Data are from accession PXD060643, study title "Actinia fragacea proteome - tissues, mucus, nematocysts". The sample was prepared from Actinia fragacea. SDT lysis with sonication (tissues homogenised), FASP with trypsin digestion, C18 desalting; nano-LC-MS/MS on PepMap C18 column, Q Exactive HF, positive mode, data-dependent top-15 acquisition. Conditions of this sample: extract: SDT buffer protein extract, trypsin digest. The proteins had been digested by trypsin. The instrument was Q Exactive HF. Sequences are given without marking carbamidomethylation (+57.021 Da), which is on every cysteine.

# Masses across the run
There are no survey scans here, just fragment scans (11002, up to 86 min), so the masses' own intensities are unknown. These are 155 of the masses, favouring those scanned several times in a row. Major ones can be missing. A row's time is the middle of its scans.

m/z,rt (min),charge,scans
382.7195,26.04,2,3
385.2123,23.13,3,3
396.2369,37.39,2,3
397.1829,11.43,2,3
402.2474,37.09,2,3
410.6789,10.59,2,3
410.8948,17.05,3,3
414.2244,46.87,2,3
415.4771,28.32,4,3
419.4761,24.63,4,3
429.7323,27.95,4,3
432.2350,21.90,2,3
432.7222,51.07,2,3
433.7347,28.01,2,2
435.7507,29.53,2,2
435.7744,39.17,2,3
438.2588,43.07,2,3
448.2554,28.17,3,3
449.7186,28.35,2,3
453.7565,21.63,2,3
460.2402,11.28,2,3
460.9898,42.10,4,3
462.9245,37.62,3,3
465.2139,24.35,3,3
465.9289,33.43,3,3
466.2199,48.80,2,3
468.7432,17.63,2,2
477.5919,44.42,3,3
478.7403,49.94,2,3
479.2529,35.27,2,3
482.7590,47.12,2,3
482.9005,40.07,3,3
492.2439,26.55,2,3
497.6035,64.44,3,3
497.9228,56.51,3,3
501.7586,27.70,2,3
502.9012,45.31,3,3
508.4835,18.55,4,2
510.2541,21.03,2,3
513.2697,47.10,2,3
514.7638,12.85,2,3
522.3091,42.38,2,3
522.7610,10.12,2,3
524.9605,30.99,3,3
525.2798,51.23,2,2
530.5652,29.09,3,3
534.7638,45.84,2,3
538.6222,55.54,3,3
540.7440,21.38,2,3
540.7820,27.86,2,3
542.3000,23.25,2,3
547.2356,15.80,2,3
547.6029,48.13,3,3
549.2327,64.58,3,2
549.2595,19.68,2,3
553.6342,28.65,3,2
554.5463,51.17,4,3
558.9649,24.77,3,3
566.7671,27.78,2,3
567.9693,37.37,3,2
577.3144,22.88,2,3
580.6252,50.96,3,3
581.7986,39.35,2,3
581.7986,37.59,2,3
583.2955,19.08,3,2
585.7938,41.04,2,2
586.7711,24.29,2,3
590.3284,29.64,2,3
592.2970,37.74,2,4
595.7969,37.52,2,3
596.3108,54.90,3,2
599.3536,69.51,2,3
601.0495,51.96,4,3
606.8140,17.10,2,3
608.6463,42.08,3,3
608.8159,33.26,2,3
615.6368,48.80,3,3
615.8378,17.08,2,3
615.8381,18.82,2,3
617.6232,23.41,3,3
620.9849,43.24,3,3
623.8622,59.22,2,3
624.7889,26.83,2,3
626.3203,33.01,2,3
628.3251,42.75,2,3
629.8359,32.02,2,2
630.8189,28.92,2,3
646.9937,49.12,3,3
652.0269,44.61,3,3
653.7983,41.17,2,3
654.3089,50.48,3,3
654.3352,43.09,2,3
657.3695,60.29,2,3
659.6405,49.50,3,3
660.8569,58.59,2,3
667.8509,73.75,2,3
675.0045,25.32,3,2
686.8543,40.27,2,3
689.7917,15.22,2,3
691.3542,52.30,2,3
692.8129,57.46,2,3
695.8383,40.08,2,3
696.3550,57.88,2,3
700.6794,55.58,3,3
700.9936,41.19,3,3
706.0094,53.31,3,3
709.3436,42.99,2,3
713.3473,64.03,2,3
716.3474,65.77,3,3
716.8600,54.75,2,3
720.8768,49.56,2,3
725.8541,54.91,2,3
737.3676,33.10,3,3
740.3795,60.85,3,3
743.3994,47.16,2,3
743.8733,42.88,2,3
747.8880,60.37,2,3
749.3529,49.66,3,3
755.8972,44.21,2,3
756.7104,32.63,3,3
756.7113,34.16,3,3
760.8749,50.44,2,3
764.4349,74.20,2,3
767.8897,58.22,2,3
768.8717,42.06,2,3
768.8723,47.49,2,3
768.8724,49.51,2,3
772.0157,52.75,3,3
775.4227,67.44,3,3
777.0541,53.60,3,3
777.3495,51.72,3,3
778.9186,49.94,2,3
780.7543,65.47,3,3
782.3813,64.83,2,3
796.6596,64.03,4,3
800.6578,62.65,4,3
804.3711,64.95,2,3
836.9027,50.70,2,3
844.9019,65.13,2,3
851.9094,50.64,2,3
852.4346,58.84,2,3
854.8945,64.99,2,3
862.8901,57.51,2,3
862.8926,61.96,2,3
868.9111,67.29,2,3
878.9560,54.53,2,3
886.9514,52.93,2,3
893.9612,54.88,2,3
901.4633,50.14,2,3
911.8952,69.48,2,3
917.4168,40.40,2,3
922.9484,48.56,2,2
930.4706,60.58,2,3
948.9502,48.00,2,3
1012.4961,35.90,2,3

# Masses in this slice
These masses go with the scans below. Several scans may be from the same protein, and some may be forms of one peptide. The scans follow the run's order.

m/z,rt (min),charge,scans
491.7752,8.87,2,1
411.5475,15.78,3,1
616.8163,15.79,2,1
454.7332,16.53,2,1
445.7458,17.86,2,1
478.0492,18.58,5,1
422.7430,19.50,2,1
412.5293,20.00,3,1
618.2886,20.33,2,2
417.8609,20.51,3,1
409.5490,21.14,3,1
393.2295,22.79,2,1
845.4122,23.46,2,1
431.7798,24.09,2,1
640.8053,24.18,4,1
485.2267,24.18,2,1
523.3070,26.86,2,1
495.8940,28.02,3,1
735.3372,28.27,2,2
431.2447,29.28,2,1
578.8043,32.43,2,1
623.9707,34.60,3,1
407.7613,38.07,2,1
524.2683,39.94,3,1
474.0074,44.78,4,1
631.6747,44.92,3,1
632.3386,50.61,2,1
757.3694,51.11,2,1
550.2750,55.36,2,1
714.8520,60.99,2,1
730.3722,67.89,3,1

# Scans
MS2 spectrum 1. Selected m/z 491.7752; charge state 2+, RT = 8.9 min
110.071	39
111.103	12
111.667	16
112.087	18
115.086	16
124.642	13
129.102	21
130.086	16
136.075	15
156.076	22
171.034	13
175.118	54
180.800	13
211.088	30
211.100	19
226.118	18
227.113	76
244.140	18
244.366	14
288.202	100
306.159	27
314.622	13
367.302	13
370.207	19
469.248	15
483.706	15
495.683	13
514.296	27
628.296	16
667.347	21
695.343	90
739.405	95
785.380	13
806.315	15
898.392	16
Assigned peaks:
- y2, 288.202
- y6, 739.405
- b6, 695.343
- b2-NH3, 227.113
- y1, 175.118
- y4, 514.296
- a6, 667.347
- y6++, 370.207
- Imm-R-NH3, 112.087
- int(PQ), 226.118
- b2, 244.140
- b4, 469.248
Best hit: SRPQPEIR
Estimated probability: 95%
Close rivals: none

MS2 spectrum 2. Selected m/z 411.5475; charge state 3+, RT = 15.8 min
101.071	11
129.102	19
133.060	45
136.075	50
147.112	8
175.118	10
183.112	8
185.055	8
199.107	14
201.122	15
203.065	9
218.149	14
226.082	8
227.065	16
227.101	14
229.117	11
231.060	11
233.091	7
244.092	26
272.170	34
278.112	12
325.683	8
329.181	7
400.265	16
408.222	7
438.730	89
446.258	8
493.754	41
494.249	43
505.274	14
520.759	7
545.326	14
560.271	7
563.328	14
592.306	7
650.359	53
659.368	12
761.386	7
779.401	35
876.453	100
Assigned peaks:
- y7, 876.453
- y7++, 438.730
- y5, 650.359
- Imm-Y, 136.075
- y8-NH3++, 494.249
- y8-H2O++, 493.754
- y6, 779.401
- y2, 272.170
- int(DQ), 244.092
- y3, 400.265
- a2, 201.122
- int(PE), 227.101
- y4, 563.328
- int(PE-CO), 199.107
- Imm-Q, 101.071
- b2, 229.117
- y1, 175.118
- y5++, 325.683
- b9-H2O++, 520.759
- y9++, 560.271
- a3, 329.181
- y6-H2O, 761.386
Best hit: IDQPESYKPR
Estimated probability: 99%
Close rivals: none

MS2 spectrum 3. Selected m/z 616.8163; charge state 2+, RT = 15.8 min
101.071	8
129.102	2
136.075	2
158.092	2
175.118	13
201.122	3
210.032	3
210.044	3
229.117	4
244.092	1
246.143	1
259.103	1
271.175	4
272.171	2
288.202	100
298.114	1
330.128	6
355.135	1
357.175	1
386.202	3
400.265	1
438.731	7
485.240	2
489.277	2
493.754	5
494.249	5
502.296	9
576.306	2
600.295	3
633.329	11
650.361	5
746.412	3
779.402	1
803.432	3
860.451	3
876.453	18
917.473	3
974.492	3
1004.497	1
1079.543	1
The same neutral mass as scan 2, in a different charge state and at about the same time. Recurring here: that scan's b2, y1, y2, y3, y5, y6, y7 and y7++.
Assigned peaks:
- y7, 876.453
- y1, 175.118
- y5-NH3, 633.329
- Imm-Q, 101.071
- y7++, 438.731
- y8-NH3++, 494.249
- y8-H2O++, 493.754
- y5, 650.361
- b2, 229.117
- a2, 201.122
- y2, 272.171
- y1-NH3, 158.092
- Imm-Y, 136.075
- y3, 400.265
- y6, 779.402
- b3, 357.175
Best hit: IDQPESYKPR
Estimated probability: 99%
Close rivals: none

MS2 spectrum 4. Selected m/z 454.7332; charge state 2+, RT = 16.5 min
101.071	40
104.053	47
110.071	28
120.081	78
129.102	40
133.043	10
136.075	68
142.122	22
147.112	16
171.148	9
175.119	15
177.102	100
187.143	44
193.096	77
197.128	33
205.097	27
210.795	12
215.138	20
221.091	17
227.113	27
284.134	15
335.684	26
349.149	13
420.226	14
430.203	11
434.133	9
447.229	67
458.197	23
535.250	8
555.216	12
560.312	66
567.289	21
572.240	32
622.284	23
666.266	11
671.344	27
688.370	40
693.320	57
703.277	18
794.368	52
Assigned peaks:
- a2, 193.096
- Imm-Y, 136.075
- y4, 447.229
- y5, 560.312
- y6, 688.370
- Imm-Q, 101.071
- y6-NH3, 671.344
- y6-H2O++, 335.684
- b2, 221.091
- y1, 175.119
- b3, 349.149
- y4-NH3, 430.203
Best hit: GYQLGNTR
Estimated probability: 98%
Close rivals: none

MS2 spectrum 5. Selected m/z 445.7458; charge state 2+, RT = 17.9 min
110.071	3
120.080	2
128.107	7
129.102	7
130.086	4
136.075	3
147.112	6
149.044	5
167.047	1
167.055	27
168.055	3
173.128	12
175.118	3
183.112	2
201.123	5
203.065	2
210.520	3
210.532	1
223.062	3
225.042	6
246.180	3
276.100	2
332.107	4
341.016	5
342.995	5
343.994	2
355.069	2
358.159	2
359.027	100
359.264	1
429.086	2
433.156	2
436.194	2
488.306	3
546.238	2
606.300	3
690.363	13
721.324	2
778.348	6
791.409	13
Assigned peaks:
- y7, 791.409
- y6, 690.363
- a2, 173.128
- y1-H2O, 129.102
- y1, 147.112
- b2, 201.123
- int(SDE), 332.107
- y1-NH3, 130.086
- y2, 246.180
- y4, 488.306
- int(TSDE), 433.156
- b2-H2O, 183.112
- int(DEL), 358.159
- y3, 359.264
Best hit: VTSDELVK
Estimated probability: 95%
Close rivals: none

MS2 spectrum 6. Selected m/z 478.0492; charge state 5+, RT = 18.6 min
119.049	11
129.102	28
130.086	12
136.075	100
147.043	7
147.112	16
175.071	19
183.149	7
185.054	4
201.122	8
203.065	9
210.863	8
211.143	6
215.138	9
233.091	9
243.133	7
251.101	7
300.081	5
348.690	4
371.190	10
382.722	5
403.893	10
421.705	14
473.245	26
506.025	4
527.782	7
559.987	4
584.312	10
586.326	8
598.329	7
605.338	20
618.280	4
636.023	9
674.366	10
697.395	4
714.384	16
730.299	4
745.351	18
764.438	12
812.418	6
Assigned peaks:
- Imm-Y, 136.075
- y1-H2O, 129.102
- y11++, 605.338
- int(DS-CO), 175.071
- y1, 147.112
- y1-NH3, 130.086
- y7, 764.438
- y11+++, 403.893
- y18+++, 674.366
- y17+++, 636.023
- int(DS), 203.065
- y16+++, 598.329
- a2, 251.101
- y7++, 382.722
- y15+++, 559.987
- int(DS-H2O), 185.054
Best hit: YDSDIDRPSKPGYKPHGNIVK
Estimated probability: 90%
Close rivals: none

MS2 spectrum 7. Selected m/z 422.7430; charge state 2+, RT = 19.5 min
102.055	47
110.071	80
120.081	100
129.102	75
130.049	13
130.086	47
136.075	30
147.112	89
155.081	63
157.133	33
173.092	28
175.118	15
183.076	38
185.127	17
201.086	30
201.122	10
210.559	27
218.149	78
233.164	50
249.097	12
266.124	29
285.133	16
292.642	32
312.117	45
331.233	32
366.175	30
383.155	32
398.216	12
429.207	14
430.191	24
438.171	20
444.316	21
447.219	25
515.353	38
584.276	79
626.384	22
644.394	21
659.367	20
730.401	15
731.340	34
Assigned peaks:
- y1, 147.112
- y2, 218.149
- y1-H2O, 129.102
- y1-NH3, 130.086
- a1, 102.055
- b3-H2O, 312.117
- b2-H2O, 183.076
- y5, 515.353
- int(AI-CO), 157.133
- y3, 331.233
- b4-H2O, 383.155
- b2, 201.086
- a2, 173.092
- y6-H2O, 626.384
- y6, 644.394
- y4, 444.316
- int(AI), 185.127
- y2-NH3, 201.122
Best hit: EAEAIIAK
Estimated probability: 99%
Close rivals: none

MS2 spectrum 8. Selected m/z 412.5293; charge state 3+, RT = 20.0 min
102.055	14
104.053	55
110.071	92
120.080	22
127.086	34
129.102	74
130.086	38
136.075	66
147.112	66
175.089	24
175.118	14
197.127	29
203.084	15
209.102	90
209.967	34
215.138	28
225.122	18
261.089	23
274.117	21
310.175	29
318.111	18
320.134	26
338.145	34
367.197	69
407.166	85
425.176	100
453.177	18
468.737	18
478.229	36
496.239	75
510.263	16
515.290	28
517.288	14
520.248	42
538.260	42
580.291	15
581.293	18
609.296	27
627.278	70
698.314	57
Assigned peaks:
- b4, 425.176
- Imm-H, 110.071
- b2, 209.102
- b4-H2O, 407.166
- y4, 496.239
- y1-H2O, 129.102
- y5, 627.278
- y3, 367.197
- Imm-Y, 136.075
- y1, 147.112
- y6, 698.314
- Imm-M, 104.053
- b5-H2O, 520.248
- b5, 538.260
- y1-NH3, 130.086
- y4-H2O, 478.229
- b3, 338.145
- y2, 310.175
- b6, 609.296
- b3-H2O, 320.134
- int(AM-CO), 175.089
- int(ME), 261.089
- int(MEG), 318.111
- a5, 510.263
- int(AM), 203.084
- Imm-E, 102.055
Best hit: HAESIAMEGYK
Estimated probability: 99%
Close rivals: none

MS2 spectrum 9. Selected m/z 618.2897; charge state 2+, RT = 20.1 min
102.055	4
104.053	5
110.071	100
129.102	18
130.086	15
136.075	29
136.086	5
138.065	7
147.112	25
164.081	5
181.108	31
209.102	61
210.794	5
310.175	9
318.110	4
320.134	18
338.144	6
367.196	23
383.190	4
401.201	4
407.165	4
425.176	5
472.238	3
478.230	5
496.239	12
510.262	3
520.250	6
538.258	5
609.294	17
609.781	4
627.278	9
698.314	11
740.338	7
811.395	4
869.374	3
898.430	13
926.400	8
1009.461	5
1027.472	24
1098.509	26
The same neutral mass as scan 8, in a different charge state and at about the same time. Recurring here: scan 8's b5, b6, y1, y2, y3, y4, y5 and y6.
Assigned peaks:
- Imm-H, 110.071
- b2, 209.102
- a2, 181.108
- Imm-Y, 136.075
- y10, 1098.509
- y1, 147.112
- y9, 1027.472
- y3, 367.196
- y1-H2O, 129.102
- b3-H2O, 320.134
- b6, 609.294
- y1-NH3, 130.086
- y8, 898.430
- y4, 496.239
- y6, 698.314
- y2, 310.175
- y5, 627.278
- b9, 926.400
- b7, 740.338
- b5-H2O, 520.250
- b3, 338.144
- Imm-M, 104.053
- b4, 425.176
- b5, 538.258
- y4-H2O, 478.230
- y9-H2O, 1009.461
- b4-H2O, 407.165
- y7, 811.395
- Imm-E, 102.055
- int(MEG), 318.110
- int(AESI), 401.201
- a5, 510.262
- b8, 869.374
Best hit: HAESIAMEGYK
Estimated probability: 99%
Close rivals: none

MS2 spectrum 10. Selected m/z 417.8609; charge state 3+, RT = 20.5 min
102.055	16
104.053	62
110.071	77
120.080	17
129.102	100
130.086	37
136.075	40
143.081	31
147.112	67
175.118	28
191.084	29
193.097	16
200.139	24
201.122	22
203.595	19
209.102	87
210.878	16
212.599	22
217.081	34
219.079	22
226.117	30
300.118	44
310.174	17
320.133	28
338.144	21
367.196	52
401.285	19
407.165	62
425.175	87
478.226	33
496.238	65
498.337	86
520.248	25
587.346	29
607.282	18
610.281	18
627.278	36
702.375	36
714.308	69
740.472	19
Assigned peaks:
- y1-H2O, 129.102
- b2, 209.102
- b4, 425.175
- Imm-H, 110.071
- y6, 714.308
- y1, 147.112
- y4, 496.238
- Imm-M, 104.053
- b4-H2O, 407.165
- y3, 367.196
- Imm-Y, 136.075
- y1-NH3, 130.086
- y5, 627.278
- int(ES), 217.081
- y4-H2O, 478.226
- int(SM-CO), 191.084
- b3-H2O, 320.133
- b5-H2O, 520.248
- int(SM), 219.079
- int(SI), 201.122
- b3, 338.144
- b6-H2O, 607.282
- y2, 310.174
- Imm-E, 102.055
Best hit: HAESISMEGYK
Estimated probability: 99%
Close rivals: none

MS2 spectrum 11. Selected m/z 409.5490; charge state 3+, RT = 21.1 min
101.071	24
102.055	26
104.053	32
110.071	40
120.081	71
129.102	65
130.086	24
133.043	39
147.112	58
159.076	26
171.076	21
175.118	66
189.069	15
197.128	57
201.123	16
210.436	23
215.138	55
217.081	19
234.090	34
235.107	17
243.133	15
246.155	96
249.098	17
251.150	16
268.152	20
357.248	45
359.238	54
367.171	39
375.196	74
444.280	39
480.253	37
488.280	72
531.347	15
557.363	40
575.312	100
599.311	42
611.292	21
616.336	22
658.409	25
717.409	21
Assigned peaks:
- y2, 246.155
- y3, 375.196
- y4, 488.280
- y1, 175.118
- y5-NH3, 599.311
- Imm-H, 110.071
- b3, 367.171
- b4, 480.253
- Imm-M, 104.053
- Imm-E, 102.055
- Imm-Q, 101.071
- y5, 616.336
- b5, 611.292
Best hit: TQHLMQIEAR
Estimated probability: 99%
Close rivals: none

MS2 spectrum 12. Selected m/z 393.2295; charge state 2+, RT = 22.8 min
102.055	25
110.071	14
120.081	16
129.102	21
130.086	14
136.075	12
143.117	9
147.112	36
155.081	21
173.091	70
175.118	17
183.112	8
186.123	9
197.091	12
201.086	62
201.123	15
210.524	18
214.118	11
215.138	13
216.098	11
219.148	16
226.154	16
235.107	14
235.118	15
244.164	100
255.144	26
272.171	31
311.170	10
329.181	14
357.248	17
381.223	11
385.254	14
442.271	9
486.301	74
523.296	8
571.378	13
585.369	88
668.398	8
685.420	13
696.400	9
Assigned peaks:
- y5, 585.369
- y4, 486.301
- a2, 173.091
- b2, 201.086
- y2, 272.171
- y2-NH3, 255.144
- Imm-E, 102.055
- y1, 175.118
- int(VT), 201.123
- y3, 385.254
- int(TI), 215.138
- y6-H2O, 696.400
- int(VT-H2O), 183.112
Best hit: AEVTIPR
Estimated probability: 99%
Close rivals: none

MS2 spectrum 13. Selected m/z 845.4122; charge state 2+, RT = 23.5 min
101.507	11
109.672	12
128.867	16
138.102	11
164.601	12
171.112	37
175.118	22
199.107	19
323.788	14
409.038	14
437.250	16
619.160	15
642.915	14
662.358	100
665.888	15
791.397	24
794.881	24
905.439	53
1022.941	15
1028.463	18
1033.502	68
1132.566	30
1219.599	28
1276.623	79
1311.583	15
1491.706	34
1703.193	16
Assigned peaks:
- y5, 662.358
- y11, 1276.623
- y8, 1033.502
- y7, 905.439
- a2, 171.112
- y13, 1491.706
- y9, 1132.566
- y10, 1219.599
- y14++, 794.881
- y6, 791.397
- y1, 175.118
- b2, 199.107
- b10, 1028.463
- y3, 437.250
Best hit: TPSQGSVQNEPQYVR
Estimated probability: 99%
Close rivals: none

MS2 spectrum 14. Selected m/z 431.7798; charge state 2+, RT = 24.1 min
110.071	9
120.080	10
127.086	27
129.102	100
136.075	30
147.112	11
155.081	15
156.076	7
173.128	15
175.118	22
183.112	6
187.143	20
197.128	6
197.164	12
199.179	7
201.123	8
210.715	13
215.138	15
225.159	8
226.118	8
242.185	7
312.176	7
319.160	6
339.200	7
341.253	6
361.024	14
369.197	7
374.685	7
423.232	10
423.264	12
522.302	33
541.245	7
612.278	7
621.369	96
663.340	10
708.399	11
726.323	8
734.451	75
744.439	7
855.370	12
Assigned peaks:
- y5, 621.369
- y6, 734.451
- y4, 522.302
- y1, 175.118
- parent-NH3++, 423.264
- y3, 423.232
- Imm-F, 120.080
- b2-NH3, 225.159
- b2, 242.185
- b3, 341.253
Best hit: KLVVTFR
Estimated probability: 98%
Close rivals: none
Apparently also in the isolation window: LTIIENAGDGHR/3 at m/z 432.56, with b2 215.138, y2 312.176, y3 369.197, y5 541.245, y6 612.278, y7 726.323, y8 855.370

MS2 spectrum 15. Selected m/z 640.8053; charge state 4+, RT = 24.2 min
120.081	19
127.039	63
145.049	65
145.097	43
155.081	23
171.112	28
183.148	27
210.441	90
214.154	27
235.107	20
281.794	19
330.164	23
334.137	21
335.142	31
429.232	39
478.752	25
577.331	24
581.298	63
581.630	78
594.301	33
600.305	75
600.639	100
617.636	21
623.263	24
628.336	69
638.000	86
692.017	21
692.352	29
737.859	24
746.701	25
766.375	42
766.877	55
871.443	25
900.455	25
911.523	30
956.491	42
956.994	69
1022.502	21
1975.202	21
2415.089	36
Assigned peaks: none made
Best hit: no reliable match

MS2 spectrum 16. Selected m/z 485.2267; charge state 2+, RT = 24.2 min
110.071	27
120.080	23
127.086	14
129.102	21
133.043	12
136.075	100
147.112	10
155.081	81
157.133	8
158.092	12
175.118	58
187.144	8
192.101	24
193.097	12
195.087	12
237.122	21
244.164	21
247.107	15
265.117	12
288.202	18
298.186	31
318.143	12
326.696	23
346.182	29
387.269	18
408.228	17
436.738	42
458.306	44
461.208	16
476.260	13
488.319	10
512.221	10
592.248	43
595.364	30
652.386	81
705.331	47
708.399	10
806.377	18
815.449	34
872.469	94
Assigned peaks:
- Imm-Y, 136.075
- y1, 175.118
- y6, 705.331
- y5, 592.248
- y3, 346.182
- a2, 237.122
- y7, 806.377
- y4, 461.208
- b2-H2O, 247.107
- y1-NH3, 158.092
- b2, 265.117
Best hit: YTIMDGNR
Estimated probability: 98%
Close rivals: none

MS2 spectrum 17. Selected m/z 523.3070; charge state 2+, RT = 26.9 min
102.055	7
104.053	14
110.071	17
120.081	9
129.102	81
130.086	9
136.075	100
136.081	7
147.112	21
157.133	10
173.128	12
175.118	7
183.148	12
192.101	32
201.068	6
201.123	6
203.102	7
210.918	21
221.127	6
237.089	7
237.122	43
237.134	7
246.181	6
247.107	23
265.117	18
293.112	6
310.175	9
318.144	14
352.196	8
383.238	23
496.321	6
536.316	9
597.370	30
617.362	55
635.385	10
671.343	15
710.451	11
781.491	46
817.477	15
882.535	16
Assigned peaks:
- Imm-Y, 136.075
- y1-H2O, 129.102
- y7, 781.491
- a2, 237.122
- y5, 597.370
- y3, 383.238
- b2-H2O, 247.107
- y1, 147.112
- b2, 265.117
- Imm-H, 110.071
- y8, 882.535
- b3-H2O, 318.144
- y6, 710.451
- y1-NH3, 130.086
- int(TLH), 352.196
- int(HV), 237.134
- y4, 496.321
- y2, 246.181
Best hit: YTAITLHVK
Estimated probability: 99%
Close rivals: none

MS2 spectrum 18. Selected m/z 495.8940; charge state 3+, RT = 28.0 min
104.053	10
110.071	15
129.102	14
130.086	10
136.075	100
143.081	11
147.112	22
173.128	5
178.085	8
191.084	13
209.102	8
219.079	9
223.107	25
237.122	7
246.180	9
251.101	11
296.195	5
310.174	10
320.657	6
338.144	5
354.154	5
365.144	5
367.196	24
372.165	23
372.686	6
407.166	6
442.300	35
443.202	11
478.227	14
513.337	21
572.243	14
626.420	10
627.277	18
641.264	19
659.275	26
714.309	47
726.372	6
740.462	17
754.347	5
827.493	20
Against scan 10, this peptide measures about 234.10 Da heavier. Shared peaks include scan 10's y1, y2, y3, y5 and y6. Shifted by that mass: scan 10's b2 to 443.202 (b4 here), b3 to 572.243 (b5 here), b4 to 659.275 (b6 here).
Assigned peaks:
- Imm-Y, 136.075
- y6, 714.309
- b6, 659.275
- y3, 367.196
- b3, 372.165
- y1, 147.112
- b6-H2O, 641.264
- y5, 627.277
- Imm-H, 110.071
- y4-H2O, 478.227
- y1-H2O, 129.102
- b5, 572.243
- int(SM-CO), 191.084
- b4, 443.202
- y2, 310.174
- y1-NH3, 130.086
- Imm-M, 104.053
- int(SM), 219.079
- int(HA), 209.102
- b7-H2O, 754.347
- int(HAE), 338.144
- b3-H2O, 354.154
Best hit: AYHAESISMEGYK
Estimated probability: 99%
Close rivals: none

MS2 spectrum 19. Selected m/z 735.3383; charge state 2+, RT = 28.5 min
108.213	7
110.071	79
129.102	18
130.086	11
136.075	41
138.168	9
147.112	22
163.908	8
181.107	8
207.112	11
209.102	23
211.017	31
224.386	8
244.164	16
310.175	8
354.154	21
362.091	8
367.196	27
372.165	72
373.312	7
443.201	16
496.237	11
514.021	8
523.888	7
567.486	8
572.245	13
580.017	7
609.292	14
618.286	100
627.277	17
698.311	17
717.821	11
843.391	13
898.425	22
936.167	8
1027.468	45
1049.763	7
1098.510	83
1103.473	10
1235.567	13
Relative to scan 8, the neutral mass is about 234.10 Da heavier. The peaks in common include that scan's y1, y2, y3, y4, y5 and y6. Shifted by that mass: that scan's b2 to 443.201 (b4 here), b3 to 572.245 (b5 here), b6 to 843.391 (b8 here).
Assigned peaks:
- y11++, 618.286
- y10, 1098.510
- Imm-H, 110.071
- b3, 372.165
- y9, 1027.468
- Imm-Y, 136.075
- y3, 367.196
- int(HA), 209.102
- y1, 147.112
- y8, 898.425
- b3-H2O, 354.154
- y1-H2O, 129.102
- y5, 627.277
- y6, 698.311
- b4, 443.201
- y11, 1235.567
- b5, 572.245
- b8, 843.391
- a2, 207.112
- y1-NH3, 130.086
- y4, 496.237
- b10, 1103.473
- y2, 310.175
- int(HA-CO), 181.107
Best hit: AYHAESIAMEGYK
Estimated probability: 99%
Close rivals: none

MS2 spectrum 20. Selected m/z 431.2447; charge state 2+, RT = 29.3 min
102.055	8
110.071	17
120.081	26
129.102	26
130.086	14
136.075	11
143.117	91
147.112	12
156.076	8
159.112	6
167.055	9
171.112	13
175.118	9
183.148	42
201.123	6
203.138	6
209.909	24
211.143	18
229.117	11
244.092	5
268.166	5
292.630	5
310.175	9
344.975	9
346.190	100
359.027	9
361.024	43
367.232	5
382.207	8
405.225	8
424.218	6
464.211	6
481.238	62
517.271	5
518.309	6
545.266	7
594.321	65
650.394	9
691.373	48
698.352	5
Assigned peaks:
- y6++, 346.190
- a2, 143.117
- y5, 594.321
- y4, 481.238
- y6, 691.373
- int(IP-CO), 183.148
- y1-H2O, 129.102
- int(IP), 211.143
- y1-NH3, 130.086
- b2, 171.112
- y1, 147.112
- Imm-Y, 136.075
- y2, 310.175
- int(PLGN), 382.207
- int(PLGNY), 545.266
- y4-NH3, 464.211
- y3, 424.218
- b7-NH3, 698.352
- b3, 268.166
Best hit: GIPLGNYK
Estimated probability: 99%
Close rivals: none

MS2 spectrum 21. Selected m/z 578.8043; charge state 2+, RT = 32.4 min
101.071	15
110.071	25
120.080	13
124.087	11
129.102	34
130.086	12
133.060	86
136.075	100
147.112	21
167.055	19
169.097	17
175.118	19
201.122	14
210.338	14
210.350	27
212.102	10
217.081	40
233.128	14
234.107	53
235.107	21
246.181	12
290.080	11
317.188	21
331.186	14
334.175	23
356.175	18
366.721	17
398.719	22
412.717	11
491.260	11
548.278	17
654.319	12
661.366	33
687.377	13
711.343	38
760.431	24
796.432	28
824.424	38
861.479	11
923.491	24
Assigned peaks: none made
Best hit: unknown

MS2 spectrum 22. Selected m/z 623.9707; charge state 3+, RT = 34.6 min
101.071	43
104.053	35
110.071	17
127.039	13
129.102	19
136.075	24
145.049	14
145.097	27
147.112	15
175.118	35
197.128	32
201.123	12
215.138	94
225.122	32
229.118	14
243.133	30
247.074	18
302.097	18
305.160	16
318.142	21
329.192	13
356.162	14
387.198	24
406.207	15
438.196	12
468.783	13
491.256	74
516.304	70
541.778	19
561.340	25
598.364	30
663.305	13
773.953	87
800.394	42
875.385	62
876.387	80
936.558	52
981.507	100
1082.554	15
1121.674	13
Assigned peaks:
- y10, 981.507
- a2, 215.138
- y10++, 491.256
- Imm-Q, 101.071
- Imm-M, 104.053
- b2-H2O, 225.122
- b2, 243.133
- y1-H2O, 129.102
- y11++, 541.778
- int(DAD), 302.097
- Imm-H, 110.071
- y11, 1082.554
- y1, 147.112
- b3-H2O, 356.162
Best hit: ELMDADLTPGSHAGQTVK
Estimated probability: 60%
Close rivals: none

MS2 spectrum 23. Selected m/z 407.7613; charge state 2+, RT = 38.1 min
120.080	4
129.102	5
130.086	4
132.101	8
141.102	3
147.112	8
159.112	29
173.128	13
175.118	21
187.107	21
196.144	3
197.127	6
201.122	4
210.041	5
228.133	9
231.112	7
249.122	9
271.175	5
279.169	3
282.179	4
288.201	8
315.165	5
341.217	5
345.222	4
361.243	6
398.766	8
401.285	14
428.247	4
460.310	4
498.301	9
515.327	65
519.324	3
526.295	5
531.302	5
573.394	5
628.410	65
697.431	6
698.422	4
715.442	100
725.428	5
Assigned peaks:
- y6, 715.442
- y4, 515.327
- y5, 628.410
- a2, 159.112
- b2, 187.107
- y1, 175.118
- y3, 401.285
- int(SI-CO), 173.128
- int(IN), 228.133
- y4-NH3, 498.301
- y2, 288.201
- y6-H2O, 697.431
- int(SIN), 315.165
- int(INL), 341.217
- y2-NH3, 271.175
- int(SI), 201.122
- y6-NH3, 698.422
- b3-H2O, 282.179
- int(SINL), 428.247
Best hit: VSINLIR
Estimated probability: 99%
Close rivals: none

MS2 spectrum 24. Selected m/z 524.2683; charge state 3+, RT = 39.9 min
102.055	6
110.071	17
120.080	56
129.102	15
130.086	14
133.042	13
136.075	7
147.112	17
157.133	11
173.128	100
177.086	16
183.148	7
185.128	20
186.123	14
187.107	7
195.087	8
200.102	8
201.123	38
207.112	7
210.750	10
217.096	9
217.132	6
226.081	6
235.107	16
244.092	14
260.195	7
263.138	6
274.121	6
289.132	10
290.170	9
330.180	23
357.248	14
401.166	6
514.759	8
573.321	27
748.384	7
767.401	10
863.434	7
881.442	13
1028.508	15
Assigned peaks:
- a2, 173.128
- Imm-F, 120.080
- b2, 201.123
- y5, 573.321
- y1, 147.112
- Imm-H, 110.071
- y9, 1028.508
- y1-H2O, 129.102
- y1-NH3, 130.086
- int(EN), 244.092
- y8, 881.442
- y7, 767.401
- y9++, 514.759
- int(GH), 195.087
- y2, 260.195
- y8-H2O, 863.434
- Imm-E, 102.055
- int(EN-H2O), 226.081
Best hit: SLENVFNGHPESLK
Estimated probability: 98%
Close rivals: none

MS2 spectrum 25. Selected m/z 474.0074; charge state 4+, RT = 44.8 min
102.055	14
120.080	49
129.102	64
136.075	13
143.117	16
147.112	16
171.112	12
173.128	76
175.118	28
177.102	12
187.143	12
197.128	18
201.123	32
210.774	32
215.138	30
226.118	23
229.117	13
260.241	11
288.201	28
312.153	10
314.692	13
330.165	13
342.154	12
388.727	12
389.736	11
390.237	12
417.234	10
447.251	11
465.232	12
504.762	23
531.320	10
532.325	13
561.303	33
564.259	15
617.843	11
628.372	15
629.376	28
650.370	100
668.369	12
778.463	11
Assigned peaks:
- y5, 650.370
- a2, 173.128
- y9++, 561.303
- b2, 201.123
- int(TL), 215.138
- y1, 175.118
- y8++, 504.762
- int(TL-H2O), 197.128
- Imm-E, 102.055
- b3, 330.165
- int(VE), 229.117
- int(TL-CO), 187.143
- y11++, 668.369
- y6++, 389.736
- y10++, 617.843
- y6, 778.463
- y7++, 447.251
- b3-H2O, 312.153
Best hit: TVELDTLLDDKPIQHR
Estimated probability: 99%
Close rivals: none

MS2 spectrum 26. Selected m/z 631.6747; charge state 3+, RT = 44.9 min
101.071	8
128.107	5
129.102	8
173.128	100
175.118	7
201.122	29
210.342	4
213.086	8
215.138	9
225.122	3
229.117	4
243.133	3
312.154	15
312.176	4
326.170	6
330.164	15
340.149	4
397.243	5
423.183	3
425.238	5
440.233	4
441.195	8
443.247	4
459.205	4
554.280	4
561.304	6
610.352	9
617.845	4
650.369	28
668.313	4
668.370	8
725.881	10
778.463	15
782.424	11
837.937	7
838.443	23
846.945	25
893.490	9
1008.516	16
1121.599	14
Same neutral mass as scan 25, in a different charge state and at about the same time. The peaks in common include scan 25's b2, b3, y1, y5, y6, y9++, y10++ and y11++.
Assigned peaks:
- a2, 173.128
- b2, 201.122
- y5, 650.369
- y14++, 846.945
- y8, 1008.516
- b3, 330.164
- y6, 778.463
- b3-H2O, 312.154
- y9, 1121.599
- y13++, 782.424
- y12++, 725.881
- int(TL), 215.138
- y7, 893.490
- y11++, 668.370
- Imm-Q, 101.071
- y1, 175.118
- y14-H2O++, 837.937
- y9++, 561.304
- b4-H2O, 425.238
- y2, 312.176
- y10++, 617.845
- y3, 440.233
- int(ELDT), 459.205
- int(VE), 229.117
- b4, 443.247
- int(EL-H2O), 225.122
- int(EL), 243.133
Best hit: TVELDTLLDDKPIQHR
Estimated probability: 99%
Close rivals: none

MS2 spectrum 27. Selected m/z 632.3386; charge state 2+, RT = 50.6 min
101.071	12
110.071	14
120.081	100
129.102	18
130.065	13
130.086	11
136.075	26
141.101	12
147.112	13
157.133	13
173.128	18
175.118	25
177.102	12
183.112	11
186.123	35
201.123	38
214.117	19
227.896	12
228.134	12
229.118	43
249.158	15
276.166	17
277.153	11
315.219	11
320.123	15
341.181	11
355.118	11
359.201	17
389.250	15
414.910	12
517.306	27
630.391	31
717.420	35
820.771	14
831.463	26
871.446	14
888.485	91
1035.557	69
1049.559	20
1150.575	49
Assigned peaks:
- Imm-F, 120.081
- y8, 888.485
- y9, 1035.557
- y10, 1150.575
- b2, 229.118
- a2, 201.123
- y6, 717.420
- y5, 630.391
- y4, 517.306
- y7, 831.463
- y1, 175.118
- y2, 276.166
- int(DFG), 320.123
- y3, 389.250
- Imm-Q, 101.071
Best hit: IDFGNSLQITR
Estimated probability: 99%
Close rivals: none

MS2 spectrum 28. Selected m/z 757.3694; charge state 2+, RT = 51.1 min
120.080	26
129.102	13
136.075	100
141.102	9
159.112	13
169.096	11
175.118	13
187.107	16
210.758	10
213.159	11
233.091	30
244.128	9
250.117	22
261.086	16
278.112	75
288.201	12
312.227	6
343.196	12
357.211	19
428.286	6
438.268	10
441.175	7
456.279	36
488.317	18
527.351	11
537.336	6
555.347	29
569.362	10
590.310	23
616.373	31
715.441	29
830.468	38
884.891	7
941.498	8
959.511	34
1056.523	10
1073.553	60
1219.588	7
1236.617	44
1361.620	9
Assigned peaks:
- Imm-Y, 136.075
- b2, 278.112
- y9, 1073.553
- y10, 1236.617
- y7, 830.468
- y8, 959.511
- y5, 616.373
- y6, 715.441
- a2, 250.117
- y4, 488.317
- b2-NH3, 261.086
- y1, 175.118
- y2, 288.201
- y9-NH3, 1056.523
- y8-H2O, 941.498
- y10-NH3, 1219.588
- b3, 441.175
Best hit: YNYNEDVQSILR
Estimated probability: 99%
Close rivals: none

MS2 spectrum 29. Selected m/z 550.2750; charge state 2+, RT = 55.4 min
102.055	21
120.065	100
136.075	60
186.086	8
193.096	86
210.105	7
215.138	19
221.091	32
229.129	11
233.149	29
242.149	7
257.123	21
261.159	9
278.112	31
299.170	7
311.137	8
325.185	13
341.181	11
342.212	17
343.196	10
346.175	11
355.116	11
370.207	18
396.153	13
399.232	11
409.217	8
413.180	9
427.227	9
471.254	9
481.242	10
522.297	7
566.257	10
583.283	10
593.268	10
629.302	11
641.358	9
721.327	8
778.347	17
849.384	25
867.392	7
Assigned peaks:
- y1, 120.065
- a2, 193.096
- Imm-Y, 136.075
- b2, 221.091
- b3, 278.112
- y2, 233.149
- b10-H2O, 849.384
- int(GAGA), 257.123
- y1-H2O, 102.055
- y2-H2O, 215.138
- b9-H2O, 778.347
- b6-H2O, 593.268
- y4-H2O, 343.196
- y6-H2O, 471.254
- y8-H2O, 641.358
- b8-H2O, 721.327
- int(GAG), 186.086
- int(LGA), 242.149
- b10, 867.392
- int(GLGA), 299.170
Best hit: GYGYGLGAGALT
Estimated probability: 85%
Close rivals: none

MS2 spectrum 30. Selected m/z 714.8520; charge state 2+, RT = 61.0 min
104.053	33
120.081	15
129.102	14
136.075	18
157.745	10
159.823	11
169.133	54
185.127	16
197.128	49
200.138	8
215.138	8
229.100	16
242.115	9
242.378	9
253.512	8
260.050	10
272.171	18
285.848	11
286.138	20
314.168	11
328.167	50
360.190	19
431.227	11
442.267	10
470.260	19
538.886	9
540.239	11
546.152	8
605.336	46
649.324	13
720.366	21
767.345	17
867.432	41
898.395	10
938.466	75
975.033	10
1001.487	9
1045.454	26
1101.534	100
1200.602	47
Assigned peaks:
- y9, 1101.534
- y8, 938.466
- int(PV-CO), 169.133
- b3, 328.167
- int(PV), 197.128
- y10, 1200.602
- y5, 605.336
- y7, 867.432
- Imm-M, 104.053
- y6, 720.366
- int(PVY), 360.190
- Imm-Y, 136.075
- y2, 272.171
- b2, 229.100
- Imm-F, 120.081
- y11++, 649.324
- int(PVYA), 431.227
Best hit: MPVYAFDYGIPR
Estimated probability: 99%
Close rivals: none

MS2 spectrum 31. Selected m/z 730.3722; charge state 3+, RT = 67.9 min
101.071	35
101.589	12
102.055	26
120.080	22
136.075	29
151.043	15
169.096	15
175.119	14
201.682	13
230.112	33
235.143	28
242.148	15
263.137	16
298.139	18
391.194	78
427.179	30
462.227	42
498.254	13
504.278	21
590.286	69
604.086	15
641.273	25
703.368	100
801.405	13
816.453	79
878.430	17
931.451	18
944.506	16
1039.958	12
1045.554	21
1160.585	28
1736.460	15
Assigned peaks:
- y6, 703.368
- y7, 816.453
- b3, 391.194
- y5, 590.286
- y4, 462.227
- Imm-Q, 101.071
- int(TQ), 230.112
- int(PAEE), 427.179
- Imm-Y, 136.075
- y10, 1160.585
- a2, 235.143
- Imm-E, 102.055
- int(PAEEVD), 641.273
- b4, 504.278
- y9, 1045.554
- int(PAE), 298.139
- b2, 263.137
- y8, 944.506
- int(PA), 169.096
- int(QL), 242.148
- y1, 175.119
- b7, 801.405
Best hit: YVQLPAEEVDTQLLQDATR
Estimated probability: 99%
Close rivals: none

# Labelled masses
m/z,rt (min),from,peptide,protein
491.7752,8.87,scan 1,SRPQPEIR,Tight junction protein ZO-1-like isoform X1 (A0A6P8J083)
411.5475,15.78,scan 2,IDQPESYKPR,Gelsolin-like protein 1 (A0A6P8IEX9)
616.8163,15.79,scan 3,IDQPESYKPR,Gelsolin-like protein 1 (A0A6P8IEX9)
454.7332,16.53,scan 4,GYQLGNTR,Protocadherin-like protein (A0A6P8IZC5)
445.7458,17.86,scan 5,VTSDELVK,Carboxylic ester hydrolase (A0A6P8I6I9)
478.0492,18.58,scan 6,YDSDIDRPSKPGYKPHGNIVK,Tight junction protein ZO-1-like isoform X1 (A0A6P8J083)
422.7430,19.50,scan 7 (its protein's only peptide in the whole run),EAEAIIAK,"Stomatin-like protein 2, mitochondrial (A0A6P8IA31) (rests on one peptide)"
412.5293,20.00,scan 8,HAESIAMEGYK,Cysteine and glycine-rich protein 1-like (A0A6P8IYN5)
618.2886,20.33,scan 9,HAESIAMEGYK,Cysteine and glycine-rich protein 1-like (A0A6P8IYN5)
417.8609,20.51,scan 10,HAESISMEGYK,Cysteine and glycine-rich protein 1-like (A0A6P8IYN5)
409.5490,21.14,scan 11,TQHLMQIEAR,Protocadherin-like protein (A0A6P8IZC5)
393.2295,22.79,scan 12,AEVTIPR,Tight junction protein ZO-1-like isoform X1 (A0A6P8J083)
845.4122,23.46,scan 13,TPSQGSVQNEPQYVR,Uncharacterized protein LOC116290008 (A0A6P8H8T6)
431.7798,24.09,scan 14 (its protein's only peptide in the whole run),KLVVTFR,Collagen alpha-1(IV) chain-like (A0A6P8IXE8) (rests on one peptide)
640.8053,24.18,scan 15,unknown,-
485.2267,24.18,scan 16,YTIMDGNR,Protocadherin-like protein (A0A6P8IZC5)
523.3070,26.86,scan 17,YTAITLHVK,Protocadherin-like protein (A0A6P8IZC5)
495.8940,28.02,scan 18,AYHAESISMEGYK,Cysteine and glycine-rich protein 1-like (A0A6P8IYN5)
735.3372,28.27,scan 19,AYHAESIAMEGYK,Cysteine and glycine-rich protein 1-like (A0A6P8IYN5)
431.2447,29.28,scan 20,GIPLGNYK,Protocadherin-like protein (A0A6P8IZC5)
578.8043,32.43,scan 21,unknown,-
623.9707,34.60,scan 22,ELMDADLTPGSHAGQTVK (uncertain),"Uncharacterized protein LOC116290008 (A0A6P8H8T6), if the peptide is right"
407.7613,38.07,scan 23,VSINLIR,Uncharacterized protein LOC116294985 (A0A6P8I0Y9)
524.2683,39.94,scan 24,SLENVFNGHPESLK,Uncharacterized protein LOC116294985 (A0A6P8I0Y9)
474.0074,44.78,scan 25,TVELDTLLDDKPIQHR,Gelsolin-like protein 1 (A0A6P8IEX9)
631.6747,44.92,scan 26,TVELDTLLDDKPIQHR,Gelsolin-like protein 1 (A0A6P8IEX9)
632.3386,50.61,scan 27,IDFGNSLQITR,Uncharacterized protein LOC116294985 (A0A6P8I0Y9)
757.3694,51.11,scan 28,YNYNEDVQSILR,Uncharacterized protein LOC116294985 (A0A6P8I0Y9)
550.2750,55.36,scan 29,GYGYGLGAGALT,Cysteine and glycine-rich protein 1-like (A0A6P8IYN5)
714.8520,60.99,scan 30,MPVYAFDYGIPR,Protocadherin-like protein (A0A6P8IZC5)
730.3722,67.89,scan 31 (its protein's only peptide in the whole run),YVQLPAEEVDTQLLQDATR,U6 snRNA-associated Sm-like protein LSm2 (A0A6P8H6B6) (rests on one peptide)

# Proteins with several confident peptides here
- Scans 1, 6 and 12: 3 peptides of Tight junction protein ZO-1-like isoform X1 (LOC116307187, A0A6P8J083, Actinia tenebrosa). These scans cover residues 1188-1208, 1445-1451 and 1499-1506 of its 1685 residues.
- Scans 2, 3, 25 and 26: 2 peptides of Gelsolin-like protein 1 (LOC116300251, A0A6P8IEX9, Actinia tenebrosa). These scans cover residues 114-129 and 159-168 of its 369 residues.
- Scans 4, 11, 16, 17, 20 and 30: 6 peptides of Protocadherin-like protein (LOC116305383, A0A6P8IZC5, Actinia tenebrosa). These scans cover residues 1230-1237, 1881-1892, 2190-2199, 3357-3364, 3876-3884 and 3960-3967 of its 4373 residues.
- Scans 8, 9, 10, 18, 19 and 29: 5 peptides of Cysteine and glycine-rich protein 1-like (LOC116306377, A0A6P8IYN5, Actinia tenebrosa). These scans cover residues 23-35, 76-87 and 156-168 of its 223 residues.
- Scans 23, 24, 27 and 28: 4 peptides of Uncharacterized protein LOC116294985 (LOC116294985, A0A6P8I0Y9, Actinia tenebrosa). These scans cover residues 312-322, 680-691, 745-751 and 1041-1054 of its 1095 residues.